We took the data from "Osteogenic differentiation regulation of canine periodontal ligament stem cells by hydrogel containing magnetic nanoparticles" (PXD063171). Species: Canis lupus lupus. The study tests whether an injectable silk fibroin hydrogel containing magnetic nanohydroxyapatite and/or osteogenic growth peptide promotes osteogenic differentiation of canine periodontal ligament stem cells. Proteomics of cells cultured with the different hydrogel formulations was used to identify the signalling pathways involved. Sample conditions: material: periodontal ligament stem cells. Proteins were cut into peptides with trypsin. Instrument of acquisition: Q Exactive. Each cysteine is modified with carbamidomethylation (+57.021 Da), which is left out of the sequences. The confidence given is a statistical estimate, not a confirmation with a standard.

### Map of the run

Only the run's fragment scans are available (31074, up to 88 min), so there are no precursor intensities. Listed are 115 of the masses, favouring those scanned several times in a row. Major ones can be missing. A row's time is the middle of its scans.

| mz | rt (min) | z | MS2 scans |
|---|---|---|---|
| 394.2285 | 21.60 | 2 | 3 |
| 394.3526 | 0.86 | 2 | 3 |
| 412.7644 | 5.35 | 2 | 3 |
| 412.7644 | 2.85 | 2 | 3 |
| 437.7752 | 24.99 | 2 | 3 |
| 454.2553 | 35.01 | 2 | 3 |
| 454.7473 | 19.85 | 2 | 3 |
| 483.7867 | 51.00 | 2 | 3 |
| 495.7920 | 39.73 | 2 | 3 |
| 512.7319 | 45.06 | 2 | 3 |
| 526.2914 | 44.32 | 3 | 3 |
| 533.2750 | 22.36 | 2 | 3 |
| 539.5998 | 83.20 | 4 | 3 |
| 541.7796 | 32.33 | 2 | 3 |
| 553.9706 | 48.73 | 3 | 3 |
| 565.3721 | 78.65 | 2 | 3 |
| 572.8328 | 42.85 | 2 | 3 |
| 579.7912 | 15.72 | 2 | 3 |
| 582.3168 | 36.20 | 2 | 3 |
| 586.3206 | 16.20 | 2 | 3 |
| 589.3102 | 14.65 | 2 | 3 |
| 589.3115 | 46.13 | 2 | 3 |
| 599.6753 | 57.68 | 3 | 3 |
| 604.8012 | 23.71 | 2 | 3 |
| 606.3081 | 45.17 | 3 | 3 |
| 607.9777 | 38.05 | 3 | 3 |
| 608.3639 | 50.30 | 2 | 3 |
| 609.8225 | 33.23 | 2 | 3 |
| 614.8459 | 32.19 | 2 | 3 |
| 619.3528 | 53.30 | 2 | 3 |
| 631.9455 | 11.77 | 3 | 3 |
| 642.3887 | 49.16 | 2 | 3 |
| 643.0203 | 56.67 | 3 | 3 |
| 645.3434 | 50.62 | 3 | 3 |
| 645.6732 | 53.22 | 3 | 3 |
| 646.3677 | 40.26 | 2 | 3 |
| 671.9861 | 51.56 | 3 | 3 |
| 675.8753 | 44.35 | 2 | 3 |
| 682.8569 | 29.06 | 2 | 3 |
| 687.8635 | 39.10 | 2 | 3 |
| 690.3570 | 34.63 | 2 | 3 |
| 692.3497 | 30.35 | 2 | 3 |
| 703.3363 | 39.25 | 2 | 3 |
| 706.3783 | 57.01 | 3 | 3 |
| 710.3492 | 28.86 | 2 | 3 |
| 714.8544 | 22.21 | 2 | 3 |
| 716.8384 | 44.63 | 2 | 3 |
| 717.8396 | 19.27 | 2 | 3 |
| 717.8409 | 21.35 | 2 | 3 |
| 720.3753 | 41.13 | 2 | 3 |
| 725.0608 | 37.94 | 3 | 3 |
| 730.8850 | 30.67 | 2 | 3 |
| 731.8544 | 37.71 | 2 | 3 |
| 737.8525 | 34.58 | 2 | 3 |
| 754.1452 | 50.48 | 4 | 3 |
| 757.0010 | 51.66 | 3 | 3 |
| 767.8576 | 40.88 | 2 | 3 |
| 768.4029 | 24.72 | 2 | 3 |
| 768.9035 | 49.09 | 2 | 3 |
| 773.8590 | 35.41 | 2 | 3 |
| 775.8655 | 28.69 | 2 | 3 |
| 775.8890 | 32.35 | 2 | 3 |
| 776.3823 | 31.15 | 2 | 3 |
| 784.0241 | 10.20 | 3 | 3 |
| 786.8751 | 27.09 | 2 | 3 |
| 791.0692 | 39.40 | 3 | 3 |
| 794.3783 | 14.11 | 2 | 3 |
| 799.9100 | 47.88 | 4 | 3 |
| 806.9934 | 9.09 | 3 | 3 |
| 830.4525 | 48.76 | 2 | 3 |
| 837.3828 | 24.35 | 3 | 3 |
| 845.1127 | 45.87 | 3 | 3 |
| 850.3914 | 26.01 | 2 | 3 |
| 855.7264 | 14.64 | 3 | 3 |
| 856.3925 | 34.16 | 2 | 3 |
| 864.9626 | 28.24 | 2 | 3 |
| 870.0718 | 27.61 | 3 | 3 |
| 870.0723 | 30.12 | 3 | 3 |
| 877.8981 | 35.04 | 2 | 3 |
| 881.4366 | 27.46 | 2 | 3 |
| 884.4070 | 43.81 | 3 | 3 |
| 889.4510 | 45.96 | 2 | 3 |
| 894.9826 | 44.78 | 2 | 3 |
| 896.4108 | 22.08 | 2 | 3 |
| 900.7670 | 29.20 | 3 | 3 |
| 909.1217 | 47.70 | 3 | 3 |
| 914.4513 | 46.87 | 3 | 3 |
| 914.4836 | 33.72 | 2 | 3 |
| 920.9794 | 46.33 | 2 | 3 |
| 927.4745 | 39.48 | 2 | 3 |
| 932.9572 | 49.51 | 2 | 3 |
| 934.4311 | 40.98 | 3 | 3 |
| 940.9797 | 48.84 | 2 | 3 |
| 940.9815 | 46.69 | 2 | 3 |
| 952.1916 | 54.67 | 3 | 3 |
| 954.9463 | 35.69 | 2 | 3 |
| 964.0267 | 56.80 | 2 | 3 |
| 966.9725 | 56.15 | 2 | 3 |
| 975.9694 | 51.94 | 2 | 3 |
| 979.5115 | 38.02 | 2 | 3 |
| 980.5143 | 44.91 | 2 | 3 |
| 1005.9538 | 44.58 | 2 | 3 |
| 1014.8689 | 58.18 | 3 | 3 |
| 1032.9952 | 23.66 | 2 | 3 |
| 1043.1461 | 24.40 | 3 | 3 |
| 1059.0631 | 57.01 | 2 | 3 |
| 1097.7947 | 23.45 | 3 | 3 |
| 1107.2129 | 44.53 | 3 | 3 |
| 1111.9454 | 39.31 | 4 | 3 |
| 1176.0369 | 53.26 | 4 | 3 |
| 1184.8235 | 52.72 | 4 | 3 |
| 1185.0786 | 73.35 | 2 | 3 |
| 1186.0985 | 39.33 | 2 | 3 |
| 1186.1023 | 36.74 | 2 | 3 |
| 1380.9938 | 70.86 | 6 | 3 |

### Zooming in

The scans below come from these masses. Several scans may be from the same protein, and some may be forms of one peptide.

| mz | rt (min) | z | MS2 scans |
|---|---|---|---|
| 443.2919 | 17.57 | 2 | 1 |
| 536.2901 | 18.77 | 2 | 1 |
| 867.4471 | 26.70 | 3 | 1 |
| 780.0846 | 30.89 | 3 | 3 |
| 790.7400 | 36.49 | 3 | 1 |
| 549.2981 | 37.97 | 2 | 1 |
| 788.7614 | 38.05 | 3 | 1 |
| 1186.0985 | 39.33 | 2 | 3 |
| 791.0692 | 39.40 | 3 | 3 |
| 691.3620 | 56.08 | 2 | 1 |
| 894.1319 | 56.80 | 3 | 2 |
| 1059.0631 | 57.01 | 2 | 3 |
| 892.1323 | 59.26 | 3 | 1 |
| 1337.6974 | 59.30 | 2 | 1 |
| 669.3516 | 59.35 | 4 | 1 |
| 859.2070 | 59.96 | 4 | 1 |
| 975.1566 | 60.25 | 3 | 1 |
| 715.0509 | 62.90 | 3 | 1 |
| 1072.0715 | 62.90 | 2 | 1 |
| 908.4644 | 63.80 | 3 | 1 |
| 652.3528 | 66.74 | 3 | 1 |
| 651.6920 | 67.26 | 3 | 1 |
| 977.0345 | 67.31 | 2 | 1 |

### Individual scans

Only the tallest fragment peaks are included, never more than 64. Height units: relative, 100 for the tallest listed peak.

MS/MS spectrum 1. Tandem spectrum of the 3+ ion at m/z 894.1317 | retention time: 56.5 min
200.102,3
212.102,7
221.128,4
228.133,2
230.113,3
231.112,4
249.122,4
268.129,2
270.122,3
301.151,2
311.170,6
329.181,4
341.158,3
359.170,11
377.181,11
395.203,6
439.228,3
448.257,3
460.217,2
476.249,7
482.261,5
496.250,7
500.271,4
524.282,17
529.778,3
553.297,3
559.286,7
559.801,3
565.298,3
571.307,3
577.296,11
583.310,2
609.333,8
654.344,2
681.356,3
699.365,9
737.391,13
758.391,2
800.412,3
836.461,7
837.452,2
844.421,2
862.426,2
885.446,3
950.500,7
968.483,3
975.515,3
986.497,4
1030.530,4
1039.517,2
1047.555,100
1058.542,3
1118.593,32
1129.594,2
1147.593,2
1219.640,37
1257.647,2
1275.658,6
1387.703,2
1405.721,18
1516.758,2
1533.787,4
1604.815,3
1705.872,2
Ion assignments: 1047.555 y9 | 1219.640 y11 | 1118.593 y10 | 1405.721 y12 | 524.282 y9^2 | 737.391 y6 | 377.181 b3 | 577.296 b5 | 359.170 b3-H2O | 609.333 y5 | 476.249 b4 | 496.250 y4 | 950.500 y8 | 559.286 b5-H2O | 836.461 y7 | 212.102 int. PN | 311.170 int. PNV | 395.203 y3 | 1275.658 b12 | 1533.787 y13 | 329.181 int. TQV | 500.271 int. PTSLT | 231.112 b2-H2O | 249.122 b2 | 221.128 a2 | 1030.530 y9-NH3 | 230.113 int. TQ | 559.801 y10^2 | 571.307 int. PTSLTA | 975.515 b9 | 448.257 a4 | 200.102 int. AQ | 1604.815 y14 | 439.228 int. PNVQ | 1058.542 b10-H2O | 1516.758 y13-NH3 | 1257.647 b12-H2O | 1705.872 y15 | 301.151 int. TAQ | 1147.593 b11 | 228.133 int. QV | 758.391 y13-H2O^2 | 844.421 b8-H2O | 1387.703 y12-H2O | 1129.594 b11-H2O | 862.426 b8
Proposed peptides: {"FTQVTPTSLTAQWTAPNVQLTGYR": "99%"}
From: Fibronectin (FN1, Q28275)

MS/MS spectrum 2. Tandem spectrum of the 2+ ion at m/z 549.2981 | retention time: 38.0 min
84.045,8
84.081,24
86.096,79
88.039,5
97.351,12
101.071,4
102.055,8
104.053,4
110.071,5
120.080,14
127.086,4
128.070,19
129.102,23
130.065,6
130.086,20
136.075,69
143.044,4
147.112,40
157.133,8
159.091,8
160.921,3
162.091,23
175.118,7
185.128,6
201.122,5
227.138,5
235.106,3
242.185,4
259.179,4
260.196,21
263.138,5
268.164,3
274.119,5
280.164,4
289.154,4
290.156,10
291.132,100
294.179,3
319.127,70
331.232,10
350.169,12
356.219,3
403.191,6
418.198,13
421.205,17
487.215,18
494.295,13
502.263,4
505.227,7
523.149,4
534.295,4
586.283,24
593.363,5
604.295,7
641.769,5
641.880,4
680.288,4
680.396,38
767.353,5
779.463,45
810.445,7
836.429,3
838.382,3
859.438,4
Ion assignments: 291.132 a2 | 86.096 imm. L/I | 319.127 b2 | 136.075 imm. Y | 779.463 y7 | 147.112 y1 | 680.396 y6 | 84.081 imm. K-NH3 | 586.283 b5-H2O | 129.102 y1-H2O | 162.091 a1 | 260.196 y2 | 130.086 y1-NH3 | 487.215 b4-H2O | 421.205 int. SVYA | 494.295 y4 | 418.198 b3 | 350.169 int. SVY | 331.232 y3 | 84.045 imm. E-H2O | 157.133 int. AL-CO | 102.055 imm. E | 604.295 b5 | 505.227 b4 | 185.128 int. AL | 767.353 b6 | 593.363 y5 | 263.138 int. VY | 242.185 y2-H2O | 235.106 int. YA
Proposed peptides: {"[Delta:H(2)C(2)]-YEVSVYALK": "90%"}
From: Fibronectin (FN1, Q28275)

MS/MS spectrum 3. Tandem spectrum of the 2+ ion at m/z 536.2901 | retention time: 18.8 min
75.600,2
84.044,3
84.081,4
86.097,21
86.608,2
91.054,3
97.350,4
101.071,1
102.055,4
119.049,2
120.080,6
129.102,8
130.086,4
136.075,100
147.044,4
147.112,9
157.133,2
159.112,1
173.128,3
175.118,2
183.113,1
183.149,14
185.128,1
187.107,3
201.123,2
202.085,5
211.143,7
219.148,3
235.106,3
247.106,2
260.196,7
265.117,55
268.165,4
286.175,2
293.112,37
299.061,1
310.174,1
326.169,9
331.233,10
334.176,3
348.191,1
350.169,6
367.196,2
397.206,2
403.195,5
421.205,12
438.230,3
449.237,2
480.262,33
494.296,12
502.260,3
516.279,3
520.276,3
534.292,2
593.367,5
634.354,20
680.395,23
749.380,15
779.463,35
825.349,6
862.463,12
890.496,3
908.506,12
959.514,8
Against scan 2, the neutral mass is about 26.02 Da lighter. Shared peaks include scan 2's y1, y2, y3, y4, y5, y6 and y7. Moved by the same mass: scan 2's b2 to 293.112.
Ion assignments: 136.075 imm. Y | 265.117 a2 | 293.112 b2 | 779.463 y7 | 680.395 y6 | 86.097 imm. L/I | 494.296 y4 | 421.205 int. SVYA | 908.506 y8 | 331.233 y3 | 147.112 y1 | 129.102 y1-H2O | 260.196 y2 | 350.169 int. SVY | 593.367 y5 | 102.055 imm. E | 130.086 y1-NH3 | 268.165 int. VSV-H2O | 84.081 imm. K-NH3 | 235.106 int. YA | 84.044 imm. E-H2O | 334.176 int. VYA | 187.107 int. VS | 890.496 y8-H2O | 286.175 int. VSV | 449.237 int. VSVY | 157.133 int. AL-CO | 159.112 int. VS-CO | 348.191 int. YAL | 185.128 int. AL
Proposed peptides: {"YEVSVYALK": "99%"}
From: Fibronectin (FN1, Q28275)

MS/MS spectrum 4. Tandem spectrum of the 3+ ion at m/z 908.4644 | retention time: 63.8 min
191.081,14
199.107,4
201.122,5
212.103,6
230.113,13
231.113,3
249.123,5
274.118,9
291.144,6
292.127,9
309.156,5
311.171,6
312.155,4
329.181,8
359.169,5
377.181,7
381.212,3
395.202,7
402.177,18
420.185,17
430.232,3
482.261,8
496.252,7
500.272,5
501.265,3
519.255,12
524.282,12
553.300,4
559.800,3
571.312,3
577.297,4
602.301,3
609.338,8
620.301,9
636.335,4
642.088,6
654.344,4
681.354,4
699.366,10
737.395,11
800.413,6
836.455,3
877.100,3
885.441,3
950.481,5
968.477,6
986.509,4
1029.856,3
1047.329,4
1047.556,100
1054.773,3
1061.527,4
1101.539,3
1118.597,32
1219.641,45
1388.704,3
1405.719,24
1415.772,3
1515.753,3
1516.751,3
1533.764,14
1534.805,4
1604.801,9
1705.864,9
Against scan 1, the neutral mass is about 43.00 Da heavier. The peaks in common include that scan's y9^2, y10, y10^2, y11, y12, y13, y14 and y15. Shifted by that mass: scan 1's b2 to 292.127, b3 to 420.185, b4 to 519.255, b5 to 620.301.
Ion assignments: 1047.556 y9 | 1219.641 y11 | 1118.597 y10 | 1405.719 y12 | 402.177 b3-H2O | 420.185 b3 | 191.081 b1 | 1533.764 y13 | 230.113 int. TQ | 524.282 y9^2 | 519.255 b4 | 737.395 y6 | 292.127 b2 | 620.301 b5 | 1705.864 y15 | 274.118 b2-H2O | 1604.801 y14 | 609.338 y5 | 329.181 int. TQV | 496.252 y4 | 395.202 y3 | 212.103 int. PN | 311.171 int. PNV | 359.169 int. WTA | 201.122 int. VT | 500.272 int. PTSLT | 199.107 int. TP | 1388.704 y12-NH3 | 430.232 int. TQVT | 1516.751 y13-NH3 | 836.455 y7 | 559.800 y10^2 | 231.113 int. TQ 13C | 1515.753 y13-H2O
Proposed peptides: {"[Carbamyl]-FTQVTPTSLTAQWTAPNVQLTGYR": "90%"}
From: Fibronectin (FN1, Q28275)

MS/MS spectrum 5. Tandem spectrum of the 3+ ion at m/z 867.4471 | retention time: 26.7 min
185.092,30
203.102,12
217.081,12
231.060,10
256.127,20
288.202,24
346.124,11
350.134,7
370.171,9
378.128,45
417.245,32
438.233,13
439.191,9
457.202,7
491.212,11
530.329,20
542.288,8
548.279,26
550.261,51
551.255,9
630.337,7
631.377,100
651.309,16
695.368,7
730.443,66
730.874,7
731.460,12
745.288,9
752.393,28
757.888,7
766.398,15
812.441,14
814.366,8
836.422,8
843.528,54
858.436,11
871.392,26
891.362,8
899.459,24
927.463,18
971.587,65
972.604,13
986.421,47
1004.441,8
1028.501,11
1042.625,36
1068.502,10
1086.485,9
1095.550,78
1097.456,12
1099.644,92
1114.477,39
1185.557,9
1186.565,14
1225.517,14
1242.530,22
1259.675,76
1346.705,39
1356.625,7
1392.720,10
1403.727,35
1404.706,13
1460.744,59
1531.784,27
Ion assignments: 1095.550 y10 | 548.279 y10^2 | 927.463 y8 | 812.441 y7 | 1392.720 b13
Proposed peptides: {"TKTETITGFQVDAIPAN[Deamidated]GQNPIQR": "60%", "another sequence or form": "40%"}
From: Fibronectin (FN1, Q28275), if the peptide is right

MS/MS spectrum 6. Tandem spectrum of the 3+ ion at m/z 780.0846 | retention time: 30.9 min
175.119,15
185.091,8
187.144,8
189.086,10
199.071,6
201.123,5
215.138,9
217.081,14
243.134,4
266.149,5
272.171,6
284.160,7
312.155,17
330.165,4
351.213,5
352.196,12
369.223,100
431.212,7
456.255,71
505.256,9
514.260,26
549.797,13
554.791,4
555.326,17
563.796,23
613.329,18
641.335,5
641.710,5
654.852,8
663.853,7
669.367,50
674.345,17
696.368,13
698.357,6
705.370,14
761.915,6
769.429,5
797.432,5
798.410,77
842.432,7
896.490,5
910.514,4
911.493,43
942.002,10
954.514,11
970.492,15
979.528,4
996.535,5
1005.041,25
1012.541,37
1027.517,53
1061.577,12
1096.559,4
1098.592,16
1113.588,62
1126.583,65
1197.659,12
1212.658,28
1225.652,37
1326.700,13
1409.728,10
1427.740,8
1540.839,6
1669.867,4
Ion assignments: 369.223 y3 | 798.410 y7 | 456.255 y4 | 1126.583 b11 | 1113.588 y10 | 1027.517 b10 | 669.367 y6 | 911.493 y8 | 1012.541 y9 | 1225.652 b12 | 1212.658 y11 | 514.260 b10^2 | 1005.041 y19^2 | 563.796 b11^2 | 613.329 b12^2 | 674.345 b6 | 312.155 b3-H2O | 555.326 y5 | 1098.592 a11 | 970.492 b9 | 175.119 y1 | 705.370 b14-H2O^2 | 217.081 b2 | 1326.700 b13 | 1061.577 y20^2 | 352.196 y3-NH3 | 1197.659 a12 | 954.514 y18^2 | 189.086 a2 | 942.002 b18^2 | 1409.728 b14-H2O | 215.138 int. TL | 505.256 b10-H2O^2 | 1427.740 b14 | 187.144 int. TL-CO | 654.852 b13-H2O^2 | 185.091 int. SP | 284.160 int. VSP | 431.212 b4 | 663.853 b13^2 | 842.432 b8 | 272.171 y2 | 1540.839 b15 | 761.915 b15-H2O^2 | 199.071 b2-H2O | 201.123 int. VT | 266.149 int. VSP-H2O | 996.535 y19-NH3^2 | 351.213 y3-H2O | 554.791 b11-H2O^2 | 330.165 b3 | 243.134 int. LE | 1096.559 y10-NH3 | 1669.867 b16
Proposed peptides: {"DTLTSRPAQGVVTTLENVSPPR": "99%"}
From: Fibronectin (FN1, Q28275)

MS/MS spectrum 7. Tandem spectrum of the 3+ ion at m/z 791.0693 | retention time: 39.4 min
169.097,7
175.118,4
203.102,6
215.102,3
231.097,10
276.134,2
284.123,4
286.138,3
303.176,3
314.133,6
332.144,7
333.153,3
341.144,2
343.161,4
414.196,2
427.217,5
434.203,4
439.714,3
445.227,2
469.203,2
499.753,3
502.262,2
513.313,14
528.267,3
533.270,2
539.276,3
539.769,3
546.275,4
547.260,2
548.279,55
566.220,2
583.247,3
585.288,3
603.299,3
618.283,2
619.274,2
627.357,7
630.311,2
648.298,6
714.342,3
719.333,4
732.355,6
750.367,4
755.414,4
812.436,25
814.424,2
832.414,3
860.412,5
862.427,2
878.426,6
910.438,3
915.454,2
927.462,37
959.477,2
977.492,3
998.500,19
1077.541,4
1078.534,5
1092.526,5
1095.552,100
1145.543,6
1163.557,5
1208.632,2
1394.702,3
Ion assignments: 1095.552 y10 | 548.279 y10^2 | 927.462 y8 | 812.436 y7 | 998.500 y9 | 513.313 y4 | 231.097 b2 | 169.097 int. PA | 332.144 b3 | 627.357 y5 | 314.133 b3-H2O | 878.426 b8 | 1145.543 b11-H2O | 203.102 a2 | 732.355 b7-H2O | 427.217 b4-H2O | 1078.534 y10-NH3 | 860.412 b8-H2O | 1092.526 b10 | 1163.557 b11 | 434.203 int. TGFQ | 175.118 y1 | 284.123 int. PAN[Deamidated] | 750.367 b7 | 755.414 y6 | 343.161 int. QVD | 546.275 b5 | 583.247 int. PAN[Deamidated]GQN | 539.769 y10-NH3^2 | 585.288 b6-H2O | 303.176 y2 | 603.299 b6 | 286.138 int. VDA | 215.102 int. VD | 1394.702 y13 | 977.492 b9 | 910.438 y8-NH3 | 528.267 b5-H2O | 333.153 int. GFQ | 499.753 y9^2 | 445.227 b4 | 341.144 int. PAN[Deamidated]G | 276.134 int. FQ | 1208.632 y11 | 414.196 int. QVDA | 959.477 b9-H2O | 469.203 int. PAN[Deamidated]GQ
Proposed peptides: {"TETITGFQVDAIPAN[Deamidated]GQNPIQR": "99%"}
From: Fibronectin (FN1, Q28275)

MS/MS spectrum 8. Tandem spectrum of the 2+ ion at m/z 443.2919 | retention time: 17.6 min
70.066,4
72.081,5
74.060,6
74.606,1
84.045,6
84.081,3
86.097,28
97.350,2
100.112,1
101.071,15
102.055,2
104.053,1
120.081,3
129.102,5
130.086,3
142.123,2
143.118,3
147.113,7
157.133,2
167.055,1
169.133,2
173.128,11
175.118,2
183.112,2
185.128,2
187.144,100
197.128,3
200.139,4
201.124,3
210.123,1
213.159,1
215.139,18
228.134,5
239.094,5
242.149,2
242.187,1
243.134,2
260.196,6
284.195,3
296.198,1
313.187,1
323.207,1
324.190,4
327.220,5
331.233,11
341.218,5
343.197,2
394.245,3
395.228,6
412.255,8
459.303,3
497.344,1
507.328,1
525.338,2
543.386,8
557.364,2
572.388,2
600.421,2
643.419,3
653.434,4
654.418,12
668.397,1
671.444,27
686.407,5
Ion assignments: 187.144 a2 | 86.097 imm. L/I | 671.444 y6 | 215.139 b2 | 101.071 imm. Q | 654.418 y6-NH3 | 331.233 y3 | 543.386 y5 | 412.255 int. QVIA | 147.113 y1 | 260.196 y2 | 74.060 a1 | 84.045 imm. Q-NH3 | 129.102 y1-H2O | 228.134 int. QV | 72.081 imm. V | 341.218 int. IQV | 200.139 int. QV-CO | 130.086 y1-NH3 | 284.195 int. VIA | 84.081 imm. K-NH3 | 197.128 b2-H2O | 185.128 int. IA | 157.133 int. IA-CO | 343.197 b3 | 242.149 int. IQ | 213.159 int. VI | 242.187 y2-H2O
Proposed peptides: {"TIQVIALK": "98%"}
From: Fibronectin (FN1, Q28275)

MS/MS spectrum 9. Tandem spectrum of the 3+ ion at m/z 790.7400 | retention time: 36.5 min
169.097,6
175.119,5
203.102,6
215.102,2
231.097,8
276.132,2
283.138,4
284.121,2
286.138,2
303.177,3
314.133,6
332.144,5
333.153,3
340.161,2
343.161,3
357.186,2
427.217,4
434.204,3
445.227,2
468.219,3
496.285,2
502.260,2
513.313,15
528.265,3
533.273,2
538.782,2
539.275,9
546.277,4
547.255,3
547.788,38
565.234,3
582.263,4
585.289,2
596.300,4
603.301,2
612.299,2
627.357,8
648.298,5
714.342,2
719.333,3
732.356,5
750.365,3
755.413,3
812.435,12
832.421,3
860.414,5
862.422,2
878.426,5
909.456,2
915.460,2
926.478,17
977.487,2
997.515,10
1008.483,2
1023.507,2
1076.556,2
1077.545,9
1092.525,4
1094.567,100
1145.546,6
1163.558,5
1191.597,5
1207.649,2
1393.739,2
Against scan 7, the neutral mass is about 0.99 Da lighter. The peaks in common include scan 7's b10, b11, y1, y2, y4, y5, y6 and y7. Shifted by that mass, divided by the ion's charge: scan 7's y8 to 926.478, y9 to 997.515, y10 to 1094.567, y10^2 to 547.788, y11 to 1207.649.
Ion assignments: 1094.567 y10 | 547.788 y10^2 | 926.478 y8 | 513.313 y4 | 812.435 y7 | 997.515 y9 | 539.275 y10-NH3^2 | 1077.545 y10-NH3 | 627.357 y5 | 231.097 b2 | 203.102 a2 | 169.097 int. PA | 1145.546 b11-H2O | 314.133 b3-H2O | 332.144 b3 | 878.426 b8 | 732.356 b7-H2O | 860.414 b8-H2O | 1163.558 b11 | 175.119 y1 | 283.138 int. PAN | 427.217 b4-H2O | 1092.525 b10 | 546.277 b5 | 582.263 int. PANGQN | 343.161 int. QVD | 468.219 int. PANGQ | 750.365 b7 | 434.204 int. TGFQ | 303.177 y2 | 755.413 y6 | 528.265 b5-H2O | 333.153 int. GFQ | 215.102 int. VD | 585.289 b6-H2O | 286.138 int. VDA | 603.301 b6 | 276.132 int. FQ | 445.227 b4 | 1207.649 y11 | 340.161 int. QNP | 909.456 y8-NH3 | 977.487 b9 | 496.285 y4-NH3
Proposed peptides: {"TETITGFQVDAIPANGQNPIQR": "99%"}
From: Fibronectin (FN1, Q28275)

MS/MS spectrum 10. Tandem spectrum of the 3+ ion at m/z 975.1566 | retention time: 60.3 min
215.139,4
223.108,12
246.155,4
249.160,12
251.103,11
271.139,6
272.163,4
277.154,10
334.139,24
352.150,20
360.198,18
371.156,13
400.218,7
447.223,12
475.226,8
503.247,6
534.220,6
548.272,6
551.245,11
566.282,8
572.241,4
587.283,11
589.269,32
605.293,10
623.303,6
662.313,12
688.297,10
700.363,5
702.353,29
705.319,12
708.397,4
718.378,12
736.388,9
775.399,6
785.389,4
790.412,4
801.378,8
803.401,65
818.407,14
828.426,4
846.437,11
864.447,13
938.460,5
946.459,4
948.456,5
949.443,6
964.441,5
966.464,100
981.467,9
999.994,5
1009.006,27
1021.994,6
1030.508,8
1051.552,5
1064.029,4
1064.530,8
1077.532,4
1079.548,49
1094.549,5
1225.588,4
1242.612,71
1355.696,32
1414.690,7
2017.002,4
Ion assignments: 966.464 y8 | 1242.612 y10 | 803.401 y7 | 1079.548 y9 | 589.269 y5 | 1355.696 y11 | 702.353 y6 | 334.139 b3-H2O | 352.150 b3 | 360.198 y3 | 864.447 b8 | 371.156 int. PGTD | 718.378 b7-H2O | 705.319 int. PGTDYK[Carbamyl] | 249.160 int. IY-CO | 223.108 a2 | 447.223 b4-H2O | 551.245 int. TDYK[Carbamyl] | 846.437 b8-H2O | 251.103 b2 | 605.293 b6-H2O | 277.154 int. IY | 736.388 b7 | 1030.508 y17^2 | 475.226 y4 | 566.282 b5 | 400.218 int. TGLQ | 1021.994 y17-NH3^2 | 623.303 b6 | 548.272 b5-H2O | 534.220 int. PGTDY | 949.443 y8-NH3 | 948.456 y8-H2O | 215.139 int. TI | 1225.588 y10-NH3 | 272.163 int. ITG | 572.241 y5-NH3 | 246.155 y2 | 708.397 a7 | 785.389 y7-H2O
Proposed peptides: {"SYTITGLQPGTDYK[Carbamyl]IYLYTLNDNAR": "90%"}
From: Fibronectin (FN1, Q28275)

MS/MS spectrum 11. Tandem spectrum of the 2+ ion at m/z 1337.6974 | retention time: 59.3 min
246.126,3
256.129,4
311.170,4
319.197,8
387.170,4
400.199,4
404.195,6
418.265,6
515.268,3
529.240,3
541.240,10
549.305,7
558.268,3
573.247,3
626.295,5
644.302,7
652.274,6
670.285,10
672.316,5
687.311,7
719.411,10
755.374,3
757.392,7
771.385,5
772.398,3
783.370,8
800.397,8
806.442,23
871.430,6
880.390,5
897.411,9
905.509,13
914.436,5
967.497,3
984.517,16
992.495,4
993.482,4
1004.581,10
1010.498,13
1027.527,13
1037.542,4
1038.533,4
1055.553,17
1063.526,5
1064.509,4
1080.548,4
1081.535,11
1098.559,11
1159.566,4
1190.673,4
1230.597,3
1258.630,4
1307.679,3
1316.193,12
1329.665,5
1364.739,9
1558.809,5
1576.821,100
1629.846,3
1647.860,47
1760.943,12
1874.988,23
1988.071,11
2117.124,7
Ion assignments: 1576.821 y16 | 1647.860 y17 | 1874.988 y19 | 806.442 y8 | 1010.498 b9-NH3 | 1027.527 b9 | 905.509 y9 | 1760.943 y18 | 1081.535 b10-NH3 | 1098.559 b10 | 1988.071 y20 | 670.285 b6-NH3 | 719.411 y7 | 541.240 b5-NH3 | 1004.581 y10 | 897.411 b8-NH3 | 1364.739 y14 | 800.397 b7 | 783.370 b7-NH3 | 319.197 y3 | 2117.124 y21 | 687.311 b6 | 549.305 y5 | 418.265 y4 | 914.436 b8 | 1558.809 y16-H2O | 1190.673 y12 | 256.129 b3 | 1080.548 b10-H2O | 400.199 int. PMK[Carbamyl] | 387.170 b4 | 573.247 int. PDSSSV | 1629.846 y17-H2O | 529.240 int. PMK[Carbamyl]E | 772.398 a7 | 558.268 b5
Proposed peptides: {"TGPMK[Carbamyl]EINLAPDSSSVVVSGLMVATK": "90%"}
From: Fibronectin (FN1, Q28275)

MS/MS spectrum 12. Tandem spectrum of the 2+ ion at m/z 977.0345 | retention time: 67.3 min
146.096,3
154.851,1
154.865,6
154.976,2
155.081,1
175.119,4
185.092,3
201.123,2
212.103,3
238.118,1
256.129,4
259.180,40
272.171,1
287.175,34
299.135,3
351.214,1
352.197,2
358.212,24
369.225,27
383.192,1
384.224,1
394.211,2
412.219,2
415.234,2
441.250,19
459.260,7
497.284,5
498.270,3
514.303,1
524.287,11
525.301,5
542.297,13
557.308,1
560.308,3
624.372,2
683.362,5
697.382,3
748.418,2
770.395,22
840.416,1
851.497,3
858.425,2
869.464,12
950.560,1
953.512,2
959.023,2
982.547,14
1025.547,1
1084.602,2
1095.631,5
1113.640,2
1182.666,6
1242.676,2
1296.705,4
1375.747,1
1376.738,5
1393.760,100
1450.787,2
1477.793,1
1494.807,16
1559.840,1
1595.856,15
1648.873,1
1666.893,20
Ion assignments: 1393.760 y12 | 259.180 a2 | 287.175 b2 | 369.225 y3 | 358.212 b3 | 770.395 y6 | 1666.893 y15 | 441.250 b4-H2O | 1494.807 y13 | 1595.856 y14 | 982.547 y8 | 542.297 b5-H2O | 869.464 y7 | 459.260 b4 | 1182.666 y10 | 497.284 y4 | 525.301 int. PNSLL | 1095.631 y9 | 683.362 y5 | 1376.738 y12-NH3 | 1296.705 y11 | 175.119 y1 | 697.382 y12^2 | 146.096 a1 | 560.308 b5 | 299.135 int. PNS | 212.103 int. PN | 412.219 int. PNSL | 624.372 int. PNSLLV | 953.512 b9-H2O | 352.197 y3-NH3 | 1084.602 b10 | 201.123 int. SL | 272.171 y2 | 1375.747 y12-H2O | 351.214 y3-H2O | 1648.873 y15-H2O | 1477.793 y13-NH3
Proposed peptides: {"[Delta:H(2)C(2)]-FLATTPNSLLVSWQPPR": "65%", "another sequence or form": "35%"}
From: Fibronectin (FN1, Q28275), if the peptide is right

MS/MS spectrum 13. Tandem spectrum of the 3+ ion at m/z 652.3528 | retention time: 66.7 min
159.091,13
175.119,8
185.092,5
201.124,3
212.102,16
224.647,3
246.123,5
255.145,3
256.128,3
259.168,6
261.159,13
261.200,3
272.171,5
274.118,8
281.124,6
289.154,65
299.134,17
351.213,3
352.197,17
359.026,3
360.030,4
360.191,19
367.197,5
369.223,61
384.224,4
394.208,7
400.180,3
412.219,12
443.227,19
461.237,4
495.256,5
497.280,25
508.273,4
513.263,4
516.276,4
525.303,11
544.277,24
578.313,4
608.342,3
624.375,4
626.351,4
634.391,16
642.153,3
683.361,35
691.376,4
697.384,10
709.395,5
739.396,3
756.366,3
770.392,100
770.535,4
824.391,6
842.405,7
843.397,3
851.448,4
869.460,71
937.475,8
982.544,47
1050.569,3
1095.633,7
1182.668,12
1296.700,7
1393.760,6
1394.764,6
Ion assignments: 770.392 y6 | 869.460 y7 | 289.154 b2 | 369.223 y3 | 982.544 y8 | 683.361 y5 | 497.280 y4 | 544.277 b5-H2O | 360.191 b3 | 443.227 b4-H2O | 299.134 int. PNS | 352.197 y3-NH3 | 212.102 int. PN | 159.091 imm. W | 261.159 a2 | 412.219 int. PNSL | 1182.668 y10 | 525.303 int. PNSLL | 697.384 y12^2 | 175.119 y1 | 274.118 int. SW | 842.405 b8-H2O | 1296.700 y11 | 1095.633 y9 | 1394.764 y12 13C | 1393.760 y12 | 281.124 int. PNS-H2O | 272.171 y2 | 246.123 int. SW-CO | 461.237 b4 | 851.448 y7-H2O | 201.124 int. SL | 255.145 y2-NH3 | 739.396 y13-NH3^2 | 400.180 int. TPNS | 351.213 y3-H2O
Proposed peptides: {"[Formyl]-FLATTPNSLLVSWQPPR": "75%", "another sequence or form": "25%"}
From: Fibronectin (FN1, Q28275), if the peptide is right

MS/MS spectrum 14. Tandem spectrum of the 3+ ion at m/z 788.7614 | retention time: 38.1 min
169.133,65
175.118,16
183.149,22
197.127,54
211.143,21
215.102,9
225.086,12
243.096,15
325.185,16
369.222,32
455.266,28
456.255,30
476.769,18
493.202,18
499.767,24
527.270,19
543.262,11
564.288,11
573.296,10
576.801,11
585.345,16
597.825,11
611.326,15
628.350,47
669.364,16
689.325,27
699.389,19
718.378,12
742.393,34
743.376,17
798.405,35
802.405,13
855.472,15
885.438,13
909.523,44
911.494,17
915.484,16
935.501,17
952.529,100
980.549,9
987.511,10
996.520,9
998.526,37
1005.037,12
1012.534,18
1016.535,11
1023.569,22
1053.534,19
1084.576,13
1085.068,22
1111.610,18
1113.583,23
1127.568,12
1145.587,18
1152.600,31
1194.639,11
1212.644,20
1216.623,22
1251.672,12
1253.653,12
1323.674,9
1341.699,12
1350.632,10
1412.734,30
Against scan 6, this peptide measures about 26.03 Da heavier. The peaks in common include that scan's y4, y6, y7, y8, y9, y10, y11 and y19^2. Shifted by that mass, divided by the ion's charge: scan 6's b9 to 996.520, b10 to 1053.534, b10^2 to 527.270, b11 to 1152.600, b11^2 to 576.801.
Ion assignments: 998.526 b19^2 | 798.405 y7 | 369.222 y3 | 1152.600 b11 | 456.255 y4 | 1113.583 y10 | 1212.644 y11 | 527.270 b10^2 | 1053.534 b10 | 1012.534 y9 | 911.494 y8 | 175.118 y1 | 669.364 y6 | 243.096 b2 | 225.086 b2-H2O | 718.378 b14-H2O^2 | 1005.037 y19^2 | 1251.672 b12 | 597.825 y11-H2O^2 | 576.801 b11^2 | 1194.639 y11-H2O | 215.102 a2 | 996.520 b9
Proposed peptides: {"[Delta:H(2)C(2)]-DTLTSRPAQGVVTTLENVSPPR": "80%", "another sequence or form": "20%"}
From: Fibronectin (FN1, Q28275), if the peptide is right

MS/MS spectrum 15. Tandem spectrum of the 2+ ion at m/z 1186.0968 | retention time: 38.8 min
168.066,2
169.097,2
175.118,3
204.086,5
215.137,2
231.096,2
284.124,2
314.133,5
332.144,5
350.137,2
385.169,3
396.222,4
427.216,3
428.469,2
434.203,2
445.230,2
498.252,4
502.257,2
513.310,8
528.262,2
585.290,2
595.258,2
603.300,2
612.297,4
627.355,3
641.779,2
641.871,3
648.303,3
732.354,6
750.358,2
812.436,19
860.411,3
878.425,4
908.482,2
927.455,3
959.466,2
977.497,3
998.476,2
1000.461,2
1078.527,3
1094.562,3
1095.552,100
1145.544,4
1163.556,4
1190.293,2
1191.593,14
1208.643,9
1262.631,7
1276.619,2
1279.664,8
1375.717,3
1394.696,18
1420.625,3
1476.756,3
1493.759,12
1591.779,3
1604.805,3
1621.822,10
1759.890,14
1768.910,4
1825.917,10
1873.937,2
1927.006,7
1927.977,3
Same neutral mass as scan 7, at another charge. The peaks in common include scan 7's y1, y4, y5, y7, y8, y10, y11 and y13.
Ion assignments: 1095.552 y10 | 812.436 y7 | 1394.696 y13 | 1191.593 y11-NH3 | 1493.759 y14 | 1825.917 y17 | 1621.822 y15 | 1208.643 y11 | 1279.664 y12 | 513.310 y4 | 1262.631 y12-NH3 | 732.354 b7-H2O | 314.133 b3-H2O | 332.144 b3 | 1768.910 y16 | 1163.556 b11 | 878.425 b8 | 1145.544 b11-H2O | 927.455 y8 | 977.497 b9 | 427.216 b4-H2O | 1078.527 y10-NH3 | 1476.756 y14-NH3 | 860.411 b8-H2O | 175.118 y1 | 1604.805 y15-NH3 | 627.355 y5 | 528.262 b5-H2O | 445.230 b4 | 169.097 int. PA | 959.466 b9-H2O | 1276.619 b12 | 434.203 int. TGFQ | 750.358 b7 | 284.124 int. PAN[Deamidated] | 231.096 b2 | 603.300 b6 | 215.137 int. TI | 585.290 b6-H2O
Proposed peptides: {"TETITGFQVDAIPAN[Deamidated]GQNPIQR": "99%"}
From: Fibronectin (FN1, Q28275)

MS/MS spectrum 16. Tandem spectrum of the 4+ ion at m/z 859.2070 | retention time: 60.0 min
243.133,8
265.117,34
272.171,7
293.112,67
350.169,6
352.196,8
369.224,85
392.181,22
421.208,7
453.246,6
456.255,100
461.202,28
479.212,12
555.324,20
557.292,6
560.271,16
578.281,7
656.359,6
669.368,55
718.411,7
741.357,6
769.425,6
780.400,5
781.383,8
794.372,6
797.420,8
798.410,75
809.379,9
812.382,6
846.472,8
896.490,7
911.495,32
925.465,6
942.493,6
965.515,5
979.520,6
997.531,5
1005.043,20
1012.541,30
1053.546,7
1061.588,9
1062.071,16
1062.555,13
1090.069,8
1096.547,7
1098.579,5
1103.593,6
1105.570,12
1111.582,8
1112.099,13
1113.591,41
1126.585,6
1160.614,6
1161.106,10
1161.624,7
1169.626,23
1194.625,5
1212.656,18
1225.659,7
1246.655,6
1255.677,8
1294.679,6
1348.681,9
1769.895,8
Compared with scan 6, the neutral mass is about 1095.57 Da heavier. The peaks in common include scan 6's y6, y7, y8, y9, y10, y11, y19^2 and y20^2. Moved by the same mass, divided by the ion's charge: that scan's b6 to 1769.895 (b15 here), b11^2 to 1111.582 (b20^2 here), b12^2 to 1161.106 (b21^2 here).
Ion assignments: 456.255 y4 | 369.224 y3 | 798.410 y7 | 293.112 b2 | 669.368 y6 | 1113.591 y10 | 265.117 a2 | 911.495 y8 | 1012.541 y9 | 461.202 b4-H2O | 1169.626 y22^2 | 392.181 b3 | 1005.043 y19^2 | 555.324 y5 | 1212.656 y11 | 560.271 b5-H2O | 1112.099 y21^2 | 479.212 b4 | 1161.106 b21^2 | 1061.588 y20^2 | 781.383 y7-NH3 | 352.196 y3-NH3 | 243.133 int. LE | 1769.895 b15 | 1111.582 b20^2 | 272.171 y2 | 578.281 b5 | 421.208 int. SVYA | 656.359 y12^2 | 925.465 b8 | 1103.593 y21-NH3^2 | 812.382 b7 | 1160.614 y22-H2O^2 | 1246.655 y23-NH3^2 | 794.372 b7-H2O | 453.246 int. PAQGV | 557.292 y10^2 | 350.169 int. SVY | 780.400 y7-H2O
Proposed peptides: {"YEVSVYALK[Carbamyl]DTLTSRPAQGVVTTLENVSPPR": "90%"}
From: Fibronectin (FN1, Q28275)

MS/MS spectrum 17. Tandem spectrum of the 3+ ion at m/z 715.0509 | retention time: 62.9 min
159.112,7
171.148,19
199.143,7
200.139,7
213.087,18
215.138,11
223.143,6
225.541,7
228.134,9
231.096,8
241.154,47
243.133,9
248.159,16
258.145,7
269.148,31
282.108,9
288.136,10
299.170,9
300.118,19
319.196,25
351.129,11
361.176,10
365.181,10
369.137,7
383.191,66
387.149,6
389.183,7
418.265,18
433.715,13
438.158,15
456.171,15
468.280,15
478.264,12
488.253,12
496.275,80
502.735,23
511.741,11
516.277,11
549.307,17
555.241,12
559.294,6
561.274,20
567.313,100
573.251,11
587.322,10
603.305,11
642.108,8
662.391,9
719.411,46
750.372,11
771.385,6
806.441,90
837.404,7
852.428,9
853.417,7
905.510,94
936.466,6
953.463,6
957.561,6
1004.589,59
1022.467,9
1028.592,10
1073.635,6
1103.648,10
Against scan 11, the neutral mass is about 531.25 Da lighter. Recurring here: scan 11's y3, y4, y5, y7, y8 and y9. Moved by the same mass: scan 11's b7 to 269.148 (b2 here), b8 to 383.191 (b3 here), b9 to 496.275 (b4 here), b10 to 567.313 (b5 here).
Ion assignments: 567.313 b5 | 905.510 y9 | 806.441 y8 | 496.275 b4 | 383.191 b3 | 241.154 a2 | 719.411 y7 | 269.148 b2 | 319.196 y3 | 300.118 int. PDS | 171.148 int. VV-CO | 213.087 int. PD | 418.265 y4 | 549.307 y5 | 248.159 y2 | 468.280 a4 | 478.264 b4-H2O | 573.251 int. PDSSSV | 365.181 b3-H2O | 1103.648 y11 | 299.170 int. NLA | 1022.467 b10-H2O | 662.391 y6 | 228.134 int. IN | 282.108 int. PDS-H2O | 200.139 int. IN-CO | 389.183 int. SGLM | 199.143 int. VV | 258.145 int. SGL | 387.149 int. PDSS | 953.463 b9
Proposed peptides: {"[Delta:H(2)C(2)]-EINLAPDSSSVVVSGLMVATK": "90%"}
From: Fibronectin (FN1, Q28275)

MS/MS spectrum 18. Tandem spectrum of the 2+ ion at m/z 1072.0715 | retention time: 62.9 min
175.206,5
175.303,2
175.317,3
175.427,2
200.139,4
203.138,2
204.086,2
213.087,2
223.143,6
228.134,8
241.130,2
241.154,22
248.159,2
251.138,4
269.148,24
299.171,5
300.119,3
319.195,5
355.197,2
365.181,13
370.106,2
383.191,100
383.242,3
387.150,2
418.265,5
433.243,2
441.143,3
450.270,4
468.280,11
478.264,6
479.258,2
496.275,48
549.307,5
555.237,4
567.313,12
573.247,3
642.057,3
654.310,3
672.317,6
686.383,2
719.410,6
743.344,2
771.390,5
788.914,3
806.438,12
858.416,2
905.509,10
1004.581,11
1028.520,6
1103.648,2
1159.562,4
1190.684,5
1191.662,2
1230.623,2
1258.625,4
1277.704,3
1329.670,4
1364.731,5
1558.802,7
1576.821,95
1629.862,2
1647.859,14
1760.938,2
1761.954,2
The same neutral mass as scan 17, at another charge and at about the same time. Shared peaks include scan 17's y2, y3, y4, y5, y7, y8, y9 and y11.
Ion assignments: 383.191 b3 | 1576.821 y16 | 496.275 b4 | 269.148 b2 | 241.154 a2 | 1647.859 y17 | 365.181 b3-H2O | 806.438 y8 | 567.313 b5 | 468.280 a4 | 1004.581 y10 | 905.509 y9 | 228.134 int. IN | 1558.802 y16-H2O | 719.410 y7 | 478.264 b4-H2O | 549.307 y5 | 319.195 y3 | 1190.684 y12 | 1364.731 y14 | 418.265 y4 | 299.171 int. NLA | 251.138 b2-H2O | 200.139 int. IN-CO | 788.914 y16^2 | 1277.704 y13 | 573.247 int. PDSSSV | 300.119 int. PDS | 1103.648 y11 | 1761.954 y18 13C | 355.197 a3 | 248.159 y2 | 387.150 int. PDSS | 213.087 int. PD | 1760.938 y18
Proposed peptides: {"[Delta:H(2)C(2)]-EINLAPDSSSVVVSGLMVATK": "90%"}
From: Fibronectin (FN1, Q28275)

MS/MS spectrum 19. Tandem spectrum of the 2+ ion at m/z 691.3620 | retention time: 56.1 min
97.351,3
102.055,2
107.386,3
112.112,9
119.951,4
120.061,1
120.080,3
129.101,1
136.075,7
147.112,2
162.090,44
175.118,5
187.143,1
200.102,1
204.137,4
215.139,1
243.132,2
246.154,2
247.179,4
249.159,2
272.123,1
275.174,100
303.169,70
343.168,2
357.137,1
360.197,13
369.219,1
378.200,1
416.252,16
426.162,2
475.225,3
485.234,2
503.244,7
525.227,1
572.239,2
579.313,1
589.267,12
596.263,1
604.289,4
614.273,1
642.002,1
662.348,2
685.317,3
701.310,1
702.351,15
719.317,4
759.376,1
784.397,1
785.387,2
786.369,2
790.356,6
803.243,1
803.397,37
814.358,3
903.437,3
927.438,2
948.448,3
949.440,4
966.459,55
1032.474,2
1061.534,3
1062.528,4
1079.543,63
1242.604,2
Relative to scan 10, the neutral mass is about 1541.74 Da lighter. Recurring here: scan 10's y3, y4, y5, y6, y7, y8, y9 and y10.
Ion assignments: 275.174 a2 | 303.169 b2 | 1079.543 y9 | 966.459 y8 | 803.397 y7 | 416.252 b3 | 702.351 y6 | 360.197 y3 | 589.267 y5 | 112.112 a1 | 136.075 imm. Y | 175.118 y1 | 949.440 y8-NH3 | 475.225 y4 | 1061.534 y9-H2O | 948.448 y8-H2O | 685.317 y6-NH3 | 785.387 y7-H2O | 786.369 y7-NH3 | 1242.604 y10 | 572.239 y5-NH3 | 343.168 y3-NH3 | 662.348 b5-H2O | 246.154 y2 | 378.200 int. LYT | 215.139 int. TL | 579.313 b4 | 187.143 int. TL-CO
Proposed peptides: {"[Delta:H(2)C(2)]-IYLYTLNDNAR": "85%", "another sequence or form": "15%"}
From: Fibronectin (FN1, Q28275)

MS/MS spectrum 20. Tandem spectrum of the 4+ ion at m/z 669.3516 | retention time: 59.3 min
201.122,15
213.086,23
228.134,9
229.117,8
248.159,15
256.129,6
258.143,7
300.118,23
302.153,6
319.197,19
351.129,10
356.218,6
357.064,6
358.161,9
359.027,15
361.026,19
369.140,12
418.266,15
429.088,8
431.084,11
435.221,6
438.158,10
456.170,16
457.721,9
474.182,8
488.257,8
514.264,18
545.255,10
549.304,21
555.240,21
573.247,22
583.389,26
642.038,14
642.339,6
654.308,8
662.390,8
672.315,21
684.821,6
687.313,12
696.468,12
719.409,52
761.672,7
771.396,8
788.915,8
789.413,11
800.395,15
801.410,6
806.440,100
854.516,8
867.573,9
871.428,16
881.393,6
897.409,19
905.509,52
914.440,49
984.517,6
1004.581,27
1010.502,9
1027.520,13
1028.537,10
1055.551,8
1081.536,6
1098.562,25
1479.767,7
Same neutral mass as scan 11, in a different charge state and at about the same time. Shared peaks include scan 11's b10, y3, y4, y5, y7, y8, y9 and y10.
Ion assignments: 806.440 y8 | 719.409 y7 | 905.509 y9 | 914.440 b8 | 1004.581 y10 | 1098.562 b10 | 300.118 int. PDS | 213.086 int. PD | 573.247 int. PDSSSV | 549.304 y5 | 897.409 b8-NH3 | 319.197 y3 | 514.264 b9^2 | 418.266 y4 | 201.122 y4-NH3^2 | 248.159 y2 | 800.395 b7 | 1027.520 b9 | 687.313 b6 | 789.413 y8-NH3 | 457.721 b8^2 | 228.134 a3 | 1010.502 b9-NH3 | 474.182 int. PDSSS | 788.915 y16^2 | 662.390 y6 | 1479.767 y15 | 258.143 int. SGL | 302.153 int. GLM | 256.129 b3 | 1081.536 b10-NH3
Proposed peptides: {"TGPMK[Carbamyl]EINLAPDSSSVVVSGLMVATK": "70%", "[Carbamyl]-TGPMKEINLAPDSSSVVVSGLMVATK": "10%", "another sequence or form": "20%"}
From: Fibronectin (FN1, Q28275), if the peptide is right

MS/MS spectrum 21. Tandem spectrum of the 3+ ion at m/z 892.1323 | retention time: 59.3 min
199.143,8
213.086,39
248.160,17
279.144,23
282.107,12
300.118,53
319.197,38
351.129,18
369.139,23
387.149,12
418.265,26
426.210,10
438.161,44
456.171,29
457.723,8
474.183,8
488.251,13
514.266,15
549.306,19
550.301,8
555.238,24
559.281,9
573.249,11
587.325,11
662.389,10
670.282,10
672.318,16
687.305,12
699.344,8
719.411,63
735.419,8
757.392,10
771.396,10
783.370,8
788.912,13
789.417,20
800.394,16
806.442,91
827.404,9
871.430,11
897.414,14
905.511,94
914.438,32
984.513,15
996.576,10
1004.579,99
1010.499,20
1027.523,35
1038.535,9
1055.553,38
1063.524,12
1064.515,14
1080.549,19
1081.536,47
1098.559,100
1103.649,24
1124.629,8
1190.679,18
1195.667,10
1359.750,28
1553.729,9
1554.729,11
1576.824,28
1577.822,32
Ion assignments: 1098.559 b10 | 1004.579 y10 | 905.511 y9 | 806.442 y8 | 719.411 y7 | 300.118 int. PDS | 1081.536 b10-NH3 | 213.086 int. PD | 319.197 y3 | 1027.523 b9 | 914.438 b8 | 1577.822 y16 13C | 1576.824 y16 | 418.265 y4 | 1103.649 y11 | 1010.499 b9-NH3 | 789.417 y8-NH3 | 549.306 y5 | 1080.549 b10-H2O | 1190.679 y12 | 248.160 y2 | 800.394 b7 | 514.266 b9^2 | 897.414 b8-NH3 | 788.912 y16^2 | 687.305 b6 | 282.107 int. PDS-H2O | 387.149 int. PDSS | 573.249 int. PDSSSV | 1554.729 b15-H2O 13C | 587.325 y12-NH3^2 | 662.389 y6 | 670.282 b6-NH3 | 1553.729 b15-H2O | 699.344 b13^2 | 783.370 b7-NH3 | 457.723 b8^2 | 199.143 int. VV | 474.183 int. PDSSS
Proposed peptides: {"TGPMK[Carbamyl]EINLAPDSSSVVVSGLMVATK": "50%", "[Carbamyl]-TGPMKEINLAPDSSSVVVSGLMVATK": "25%", "another sequence or form": "25%"}
From: Fibronectin (FN1, Q28275), if the peptide is right

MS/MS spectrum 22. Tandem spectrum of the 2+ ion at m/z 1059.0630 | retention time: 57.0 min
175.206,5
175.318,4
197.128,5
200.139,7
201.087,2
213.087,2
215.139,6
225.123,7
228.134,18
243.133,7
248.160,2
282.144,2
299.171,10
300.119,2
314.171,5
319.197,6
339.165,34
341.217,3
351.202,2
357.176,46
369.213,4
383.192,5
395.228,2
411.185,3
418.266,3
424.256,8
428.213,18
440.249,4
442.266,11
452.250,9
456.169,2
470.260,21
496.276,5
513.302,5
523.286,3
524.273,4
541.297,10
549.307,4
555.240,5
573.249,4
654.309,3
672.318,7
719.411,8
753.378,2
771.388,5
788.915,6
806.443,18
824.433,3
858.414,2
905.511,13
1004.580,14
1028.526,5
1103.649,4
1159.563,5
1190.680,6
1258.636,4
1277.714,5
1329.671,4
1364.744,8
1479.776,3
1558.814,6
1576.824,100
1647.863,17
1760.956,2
Relative to scan 18, this peptide measures about 26.02 Da lighter. The peaks in common include that scan's y11, y12, y13, y14, y16, y16^2, y17 and y18. Moved by the same mass: scan 18's b2 to 243.133, b3 to 357.176, b4 to 470.260, b5 to 541.297.
Ion assignments: 1576.824 y16 | 357.176 b3 | 339.165 b3-H2O | 470.260 b4 | 806.443 y8 | 228.134 int. IN | 1647.863 y17 | 1004.580 y10 | 905.511 y9 | 442.266 a4 | 541.297 b5 | 299.171 int. NLA | 452.250 b4-H2O | 1364.744 y14 | 719.411 y7 | 225.123 b2-H2O | 200.139 int. IN-CO | 243.133 b2 | 1190.680 y12 | 319.197 y3 | 215.139 a2 | 788.915 y16^2 | 1558.814 y16-H2O | 513.302 a5 | 1277.714 y13 | 549.307 y5 | 1103.649 y11 | 524.273 b5-NH3 | 573.249 int. PDSSSV | 418.266 y4 | 341.217 int. INL | 1479.776 y15 | 523.286 b5-H2O | 824.433 y17^2 | 300.119 int. PDS | 213.087 int. PD | 248.160 y2 | 753.378 b7 | 1760.956 y18
Proposed peptides: {"EINLAPDSSSVVVSGLMVATK": "99%"}
From: Fibronectin (FN1, Q28275)

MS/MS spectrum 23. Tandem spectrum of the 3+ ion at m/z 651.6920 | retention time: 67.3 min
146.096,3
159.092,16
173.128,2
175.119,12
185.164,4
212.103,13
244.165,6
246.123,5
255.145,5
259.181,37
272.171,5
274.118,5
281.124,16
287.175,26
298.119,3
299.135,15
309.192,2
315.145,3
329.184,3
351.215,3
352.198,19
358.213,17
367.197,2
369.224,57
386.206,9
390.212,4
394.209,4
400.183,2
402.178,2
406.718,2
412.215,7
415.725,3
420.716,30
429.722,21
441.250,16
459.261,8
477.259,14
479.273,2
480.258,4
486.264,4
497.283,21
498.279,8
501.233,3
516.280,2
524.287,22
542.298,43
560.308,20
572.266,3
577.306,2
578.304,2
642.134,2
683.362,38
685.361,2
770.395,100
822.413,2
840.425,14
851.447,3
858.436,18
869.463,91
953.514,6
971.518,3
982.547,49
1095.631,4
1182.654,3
Ion assignments: 770.395 y6 | 869.463 y7 | 369.224 y3 | 982.547 y8 | 542.298 b5-H2O | 683.362 y5 | 259.181 a2 | 287.175 b2 | 497.283 y4 | 560.308 b5 | 352.198 y3-NH3 | 858.436 b8 | 358.213 b3 | 281.124 int. PNS-H2O | 159.092 imm. W | 441.250 b4-H2O | 299.135 int. PNS | 840.425 b8-H2O | 212.103 int. PN | 175.119 y1 | 459.261 b4 | 953.514 b9-H2O | 274.118 int. SW | 255.145 y2-NH3 | 272.171 y2 | 246.123 int. SW-CO | 480.258 y4-NH3 | 1095.631 y9 | 351.215 y3-H2O | 146.096 a1 | 971.518 b9 | 315.145 int. WQ | 1182.654 y10 | 851.447 y7-H2O | 479.273 y4-H2O | 400.183 int. TPNS | 402.178 int. SWQ
Proposed peptides: {"[Delta:H(2)C(2)]-FLATTPNSLLVSWQPPR": "85%", "another sequence or form": "15%"}
From: Fibronectin (FN1, Q28275)

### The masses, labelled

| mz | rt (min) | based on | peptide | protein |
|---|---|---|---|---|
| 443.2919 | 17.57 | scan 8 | TIQVIALK | FN1 |
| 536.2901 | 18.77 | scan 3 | YEVSVYALK | FN1 |
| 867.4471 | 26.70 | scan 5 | TKTETITGFQVDAIPAN[Deamidated]GQNPIQR (uncertain) | FN1, if the peptide is right |
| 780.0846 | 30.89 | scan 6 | DTLTSRPAQGVVTTLENVSPPR | FN1 |
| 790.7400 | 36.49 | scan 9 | TETITGFQVDAIPANGQNPIQR | FN1 |
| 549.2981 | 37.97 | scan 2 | [Delta:H(2)C(2)]-YEVSVYALK | FN1 |
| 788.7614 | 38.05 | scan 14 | [Delta:H(2)C(2)]-DTLTSRPAQGVVTTLENVSPPR (uncertain) | FN1, if the peptide is right |
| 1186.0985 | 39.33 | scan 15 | TETITGFQVDAIPAN[Deamidated]GQNPIQR | FN1 |
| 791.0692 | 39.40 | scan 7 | TETITGFQVDAIPAN[Deamidated]GQNPIQR | FN1 |
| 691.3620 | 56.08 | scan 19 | [Delta:H(2)C(2)]-IYLYTLNDNAR | FN1 |
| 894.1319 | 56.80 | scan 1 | FTQVTPTSLTAQWTAPNVQLTGYR | FN1 |
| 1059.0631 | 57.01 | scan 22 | EINLAPDSSSVVVSGLMVATK | FN1 |
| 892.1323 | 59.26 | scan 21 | TGPMK[Carbamyl]EINLAPDSSSVVVSGLMVATK (only a guess) | FN1, if the peptide is right |
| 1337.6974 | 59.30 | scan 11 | TGPMK[Carbamyl]EINLAPDSSSVVVSGLMVATK | FN1 |
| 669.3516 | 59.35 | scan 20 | TGPMK[Carbamyl]EINLAPDSSSVVVSGLMVATK (uncertain) | FN1, if the peptide is right |
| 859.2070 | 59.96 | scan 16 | YEVSVYALK[Carbamyl]DTLTSRPAQGVVTTLENVSPPR | FN1 |
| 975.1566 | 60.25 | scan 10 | SYTITGLQPGTDYK[Carbamyl]IYLYTLNDNAR | FN1 |
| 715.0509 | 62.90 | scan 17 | [Delta:H(2)C(2)]-EINLAPDSSSVVVSGLMVATK | FN1 |
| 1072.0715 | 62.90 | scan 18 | [Delta:H(2)C(2)]-EINLAPDSSSVVVSGLMVATK | FN1 |
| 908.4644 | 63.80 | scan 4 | [Carbamyl]-FTQVTPTSLTAQWTAPNVQLTGYR | FN1 |
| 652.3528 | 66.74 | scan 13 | [Formyl]-FLATTPNSLLVSWQPPR (uncertain) | FN1, if the peptide is right |
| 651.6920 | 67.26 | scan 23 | [Delta:H(2)C(2)]-FLATTPNSLLVSWQPPR | FN1 |
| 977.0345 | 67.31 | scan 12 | [Delta:H(2)C(2)]-FLATTPNSLLVSWQPPR (uncertain) | FN1, if the peptide is right |

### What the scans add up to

- Scans 1, 2, 3, 4, 6, 7, 8, 9, 10, 11, 15, 16, 17, 18, 19, 22 and 23: 11 peptides of Fibronectin (FN1, Q28275). These scans cover residues 1679-1702, 1711-1767, 1787-1808, 1816-1840, 1865-1881 and 1924-1931 of its 2208 residues. Scans 5, 12, 13, 14, 20 and 21 may belong here too.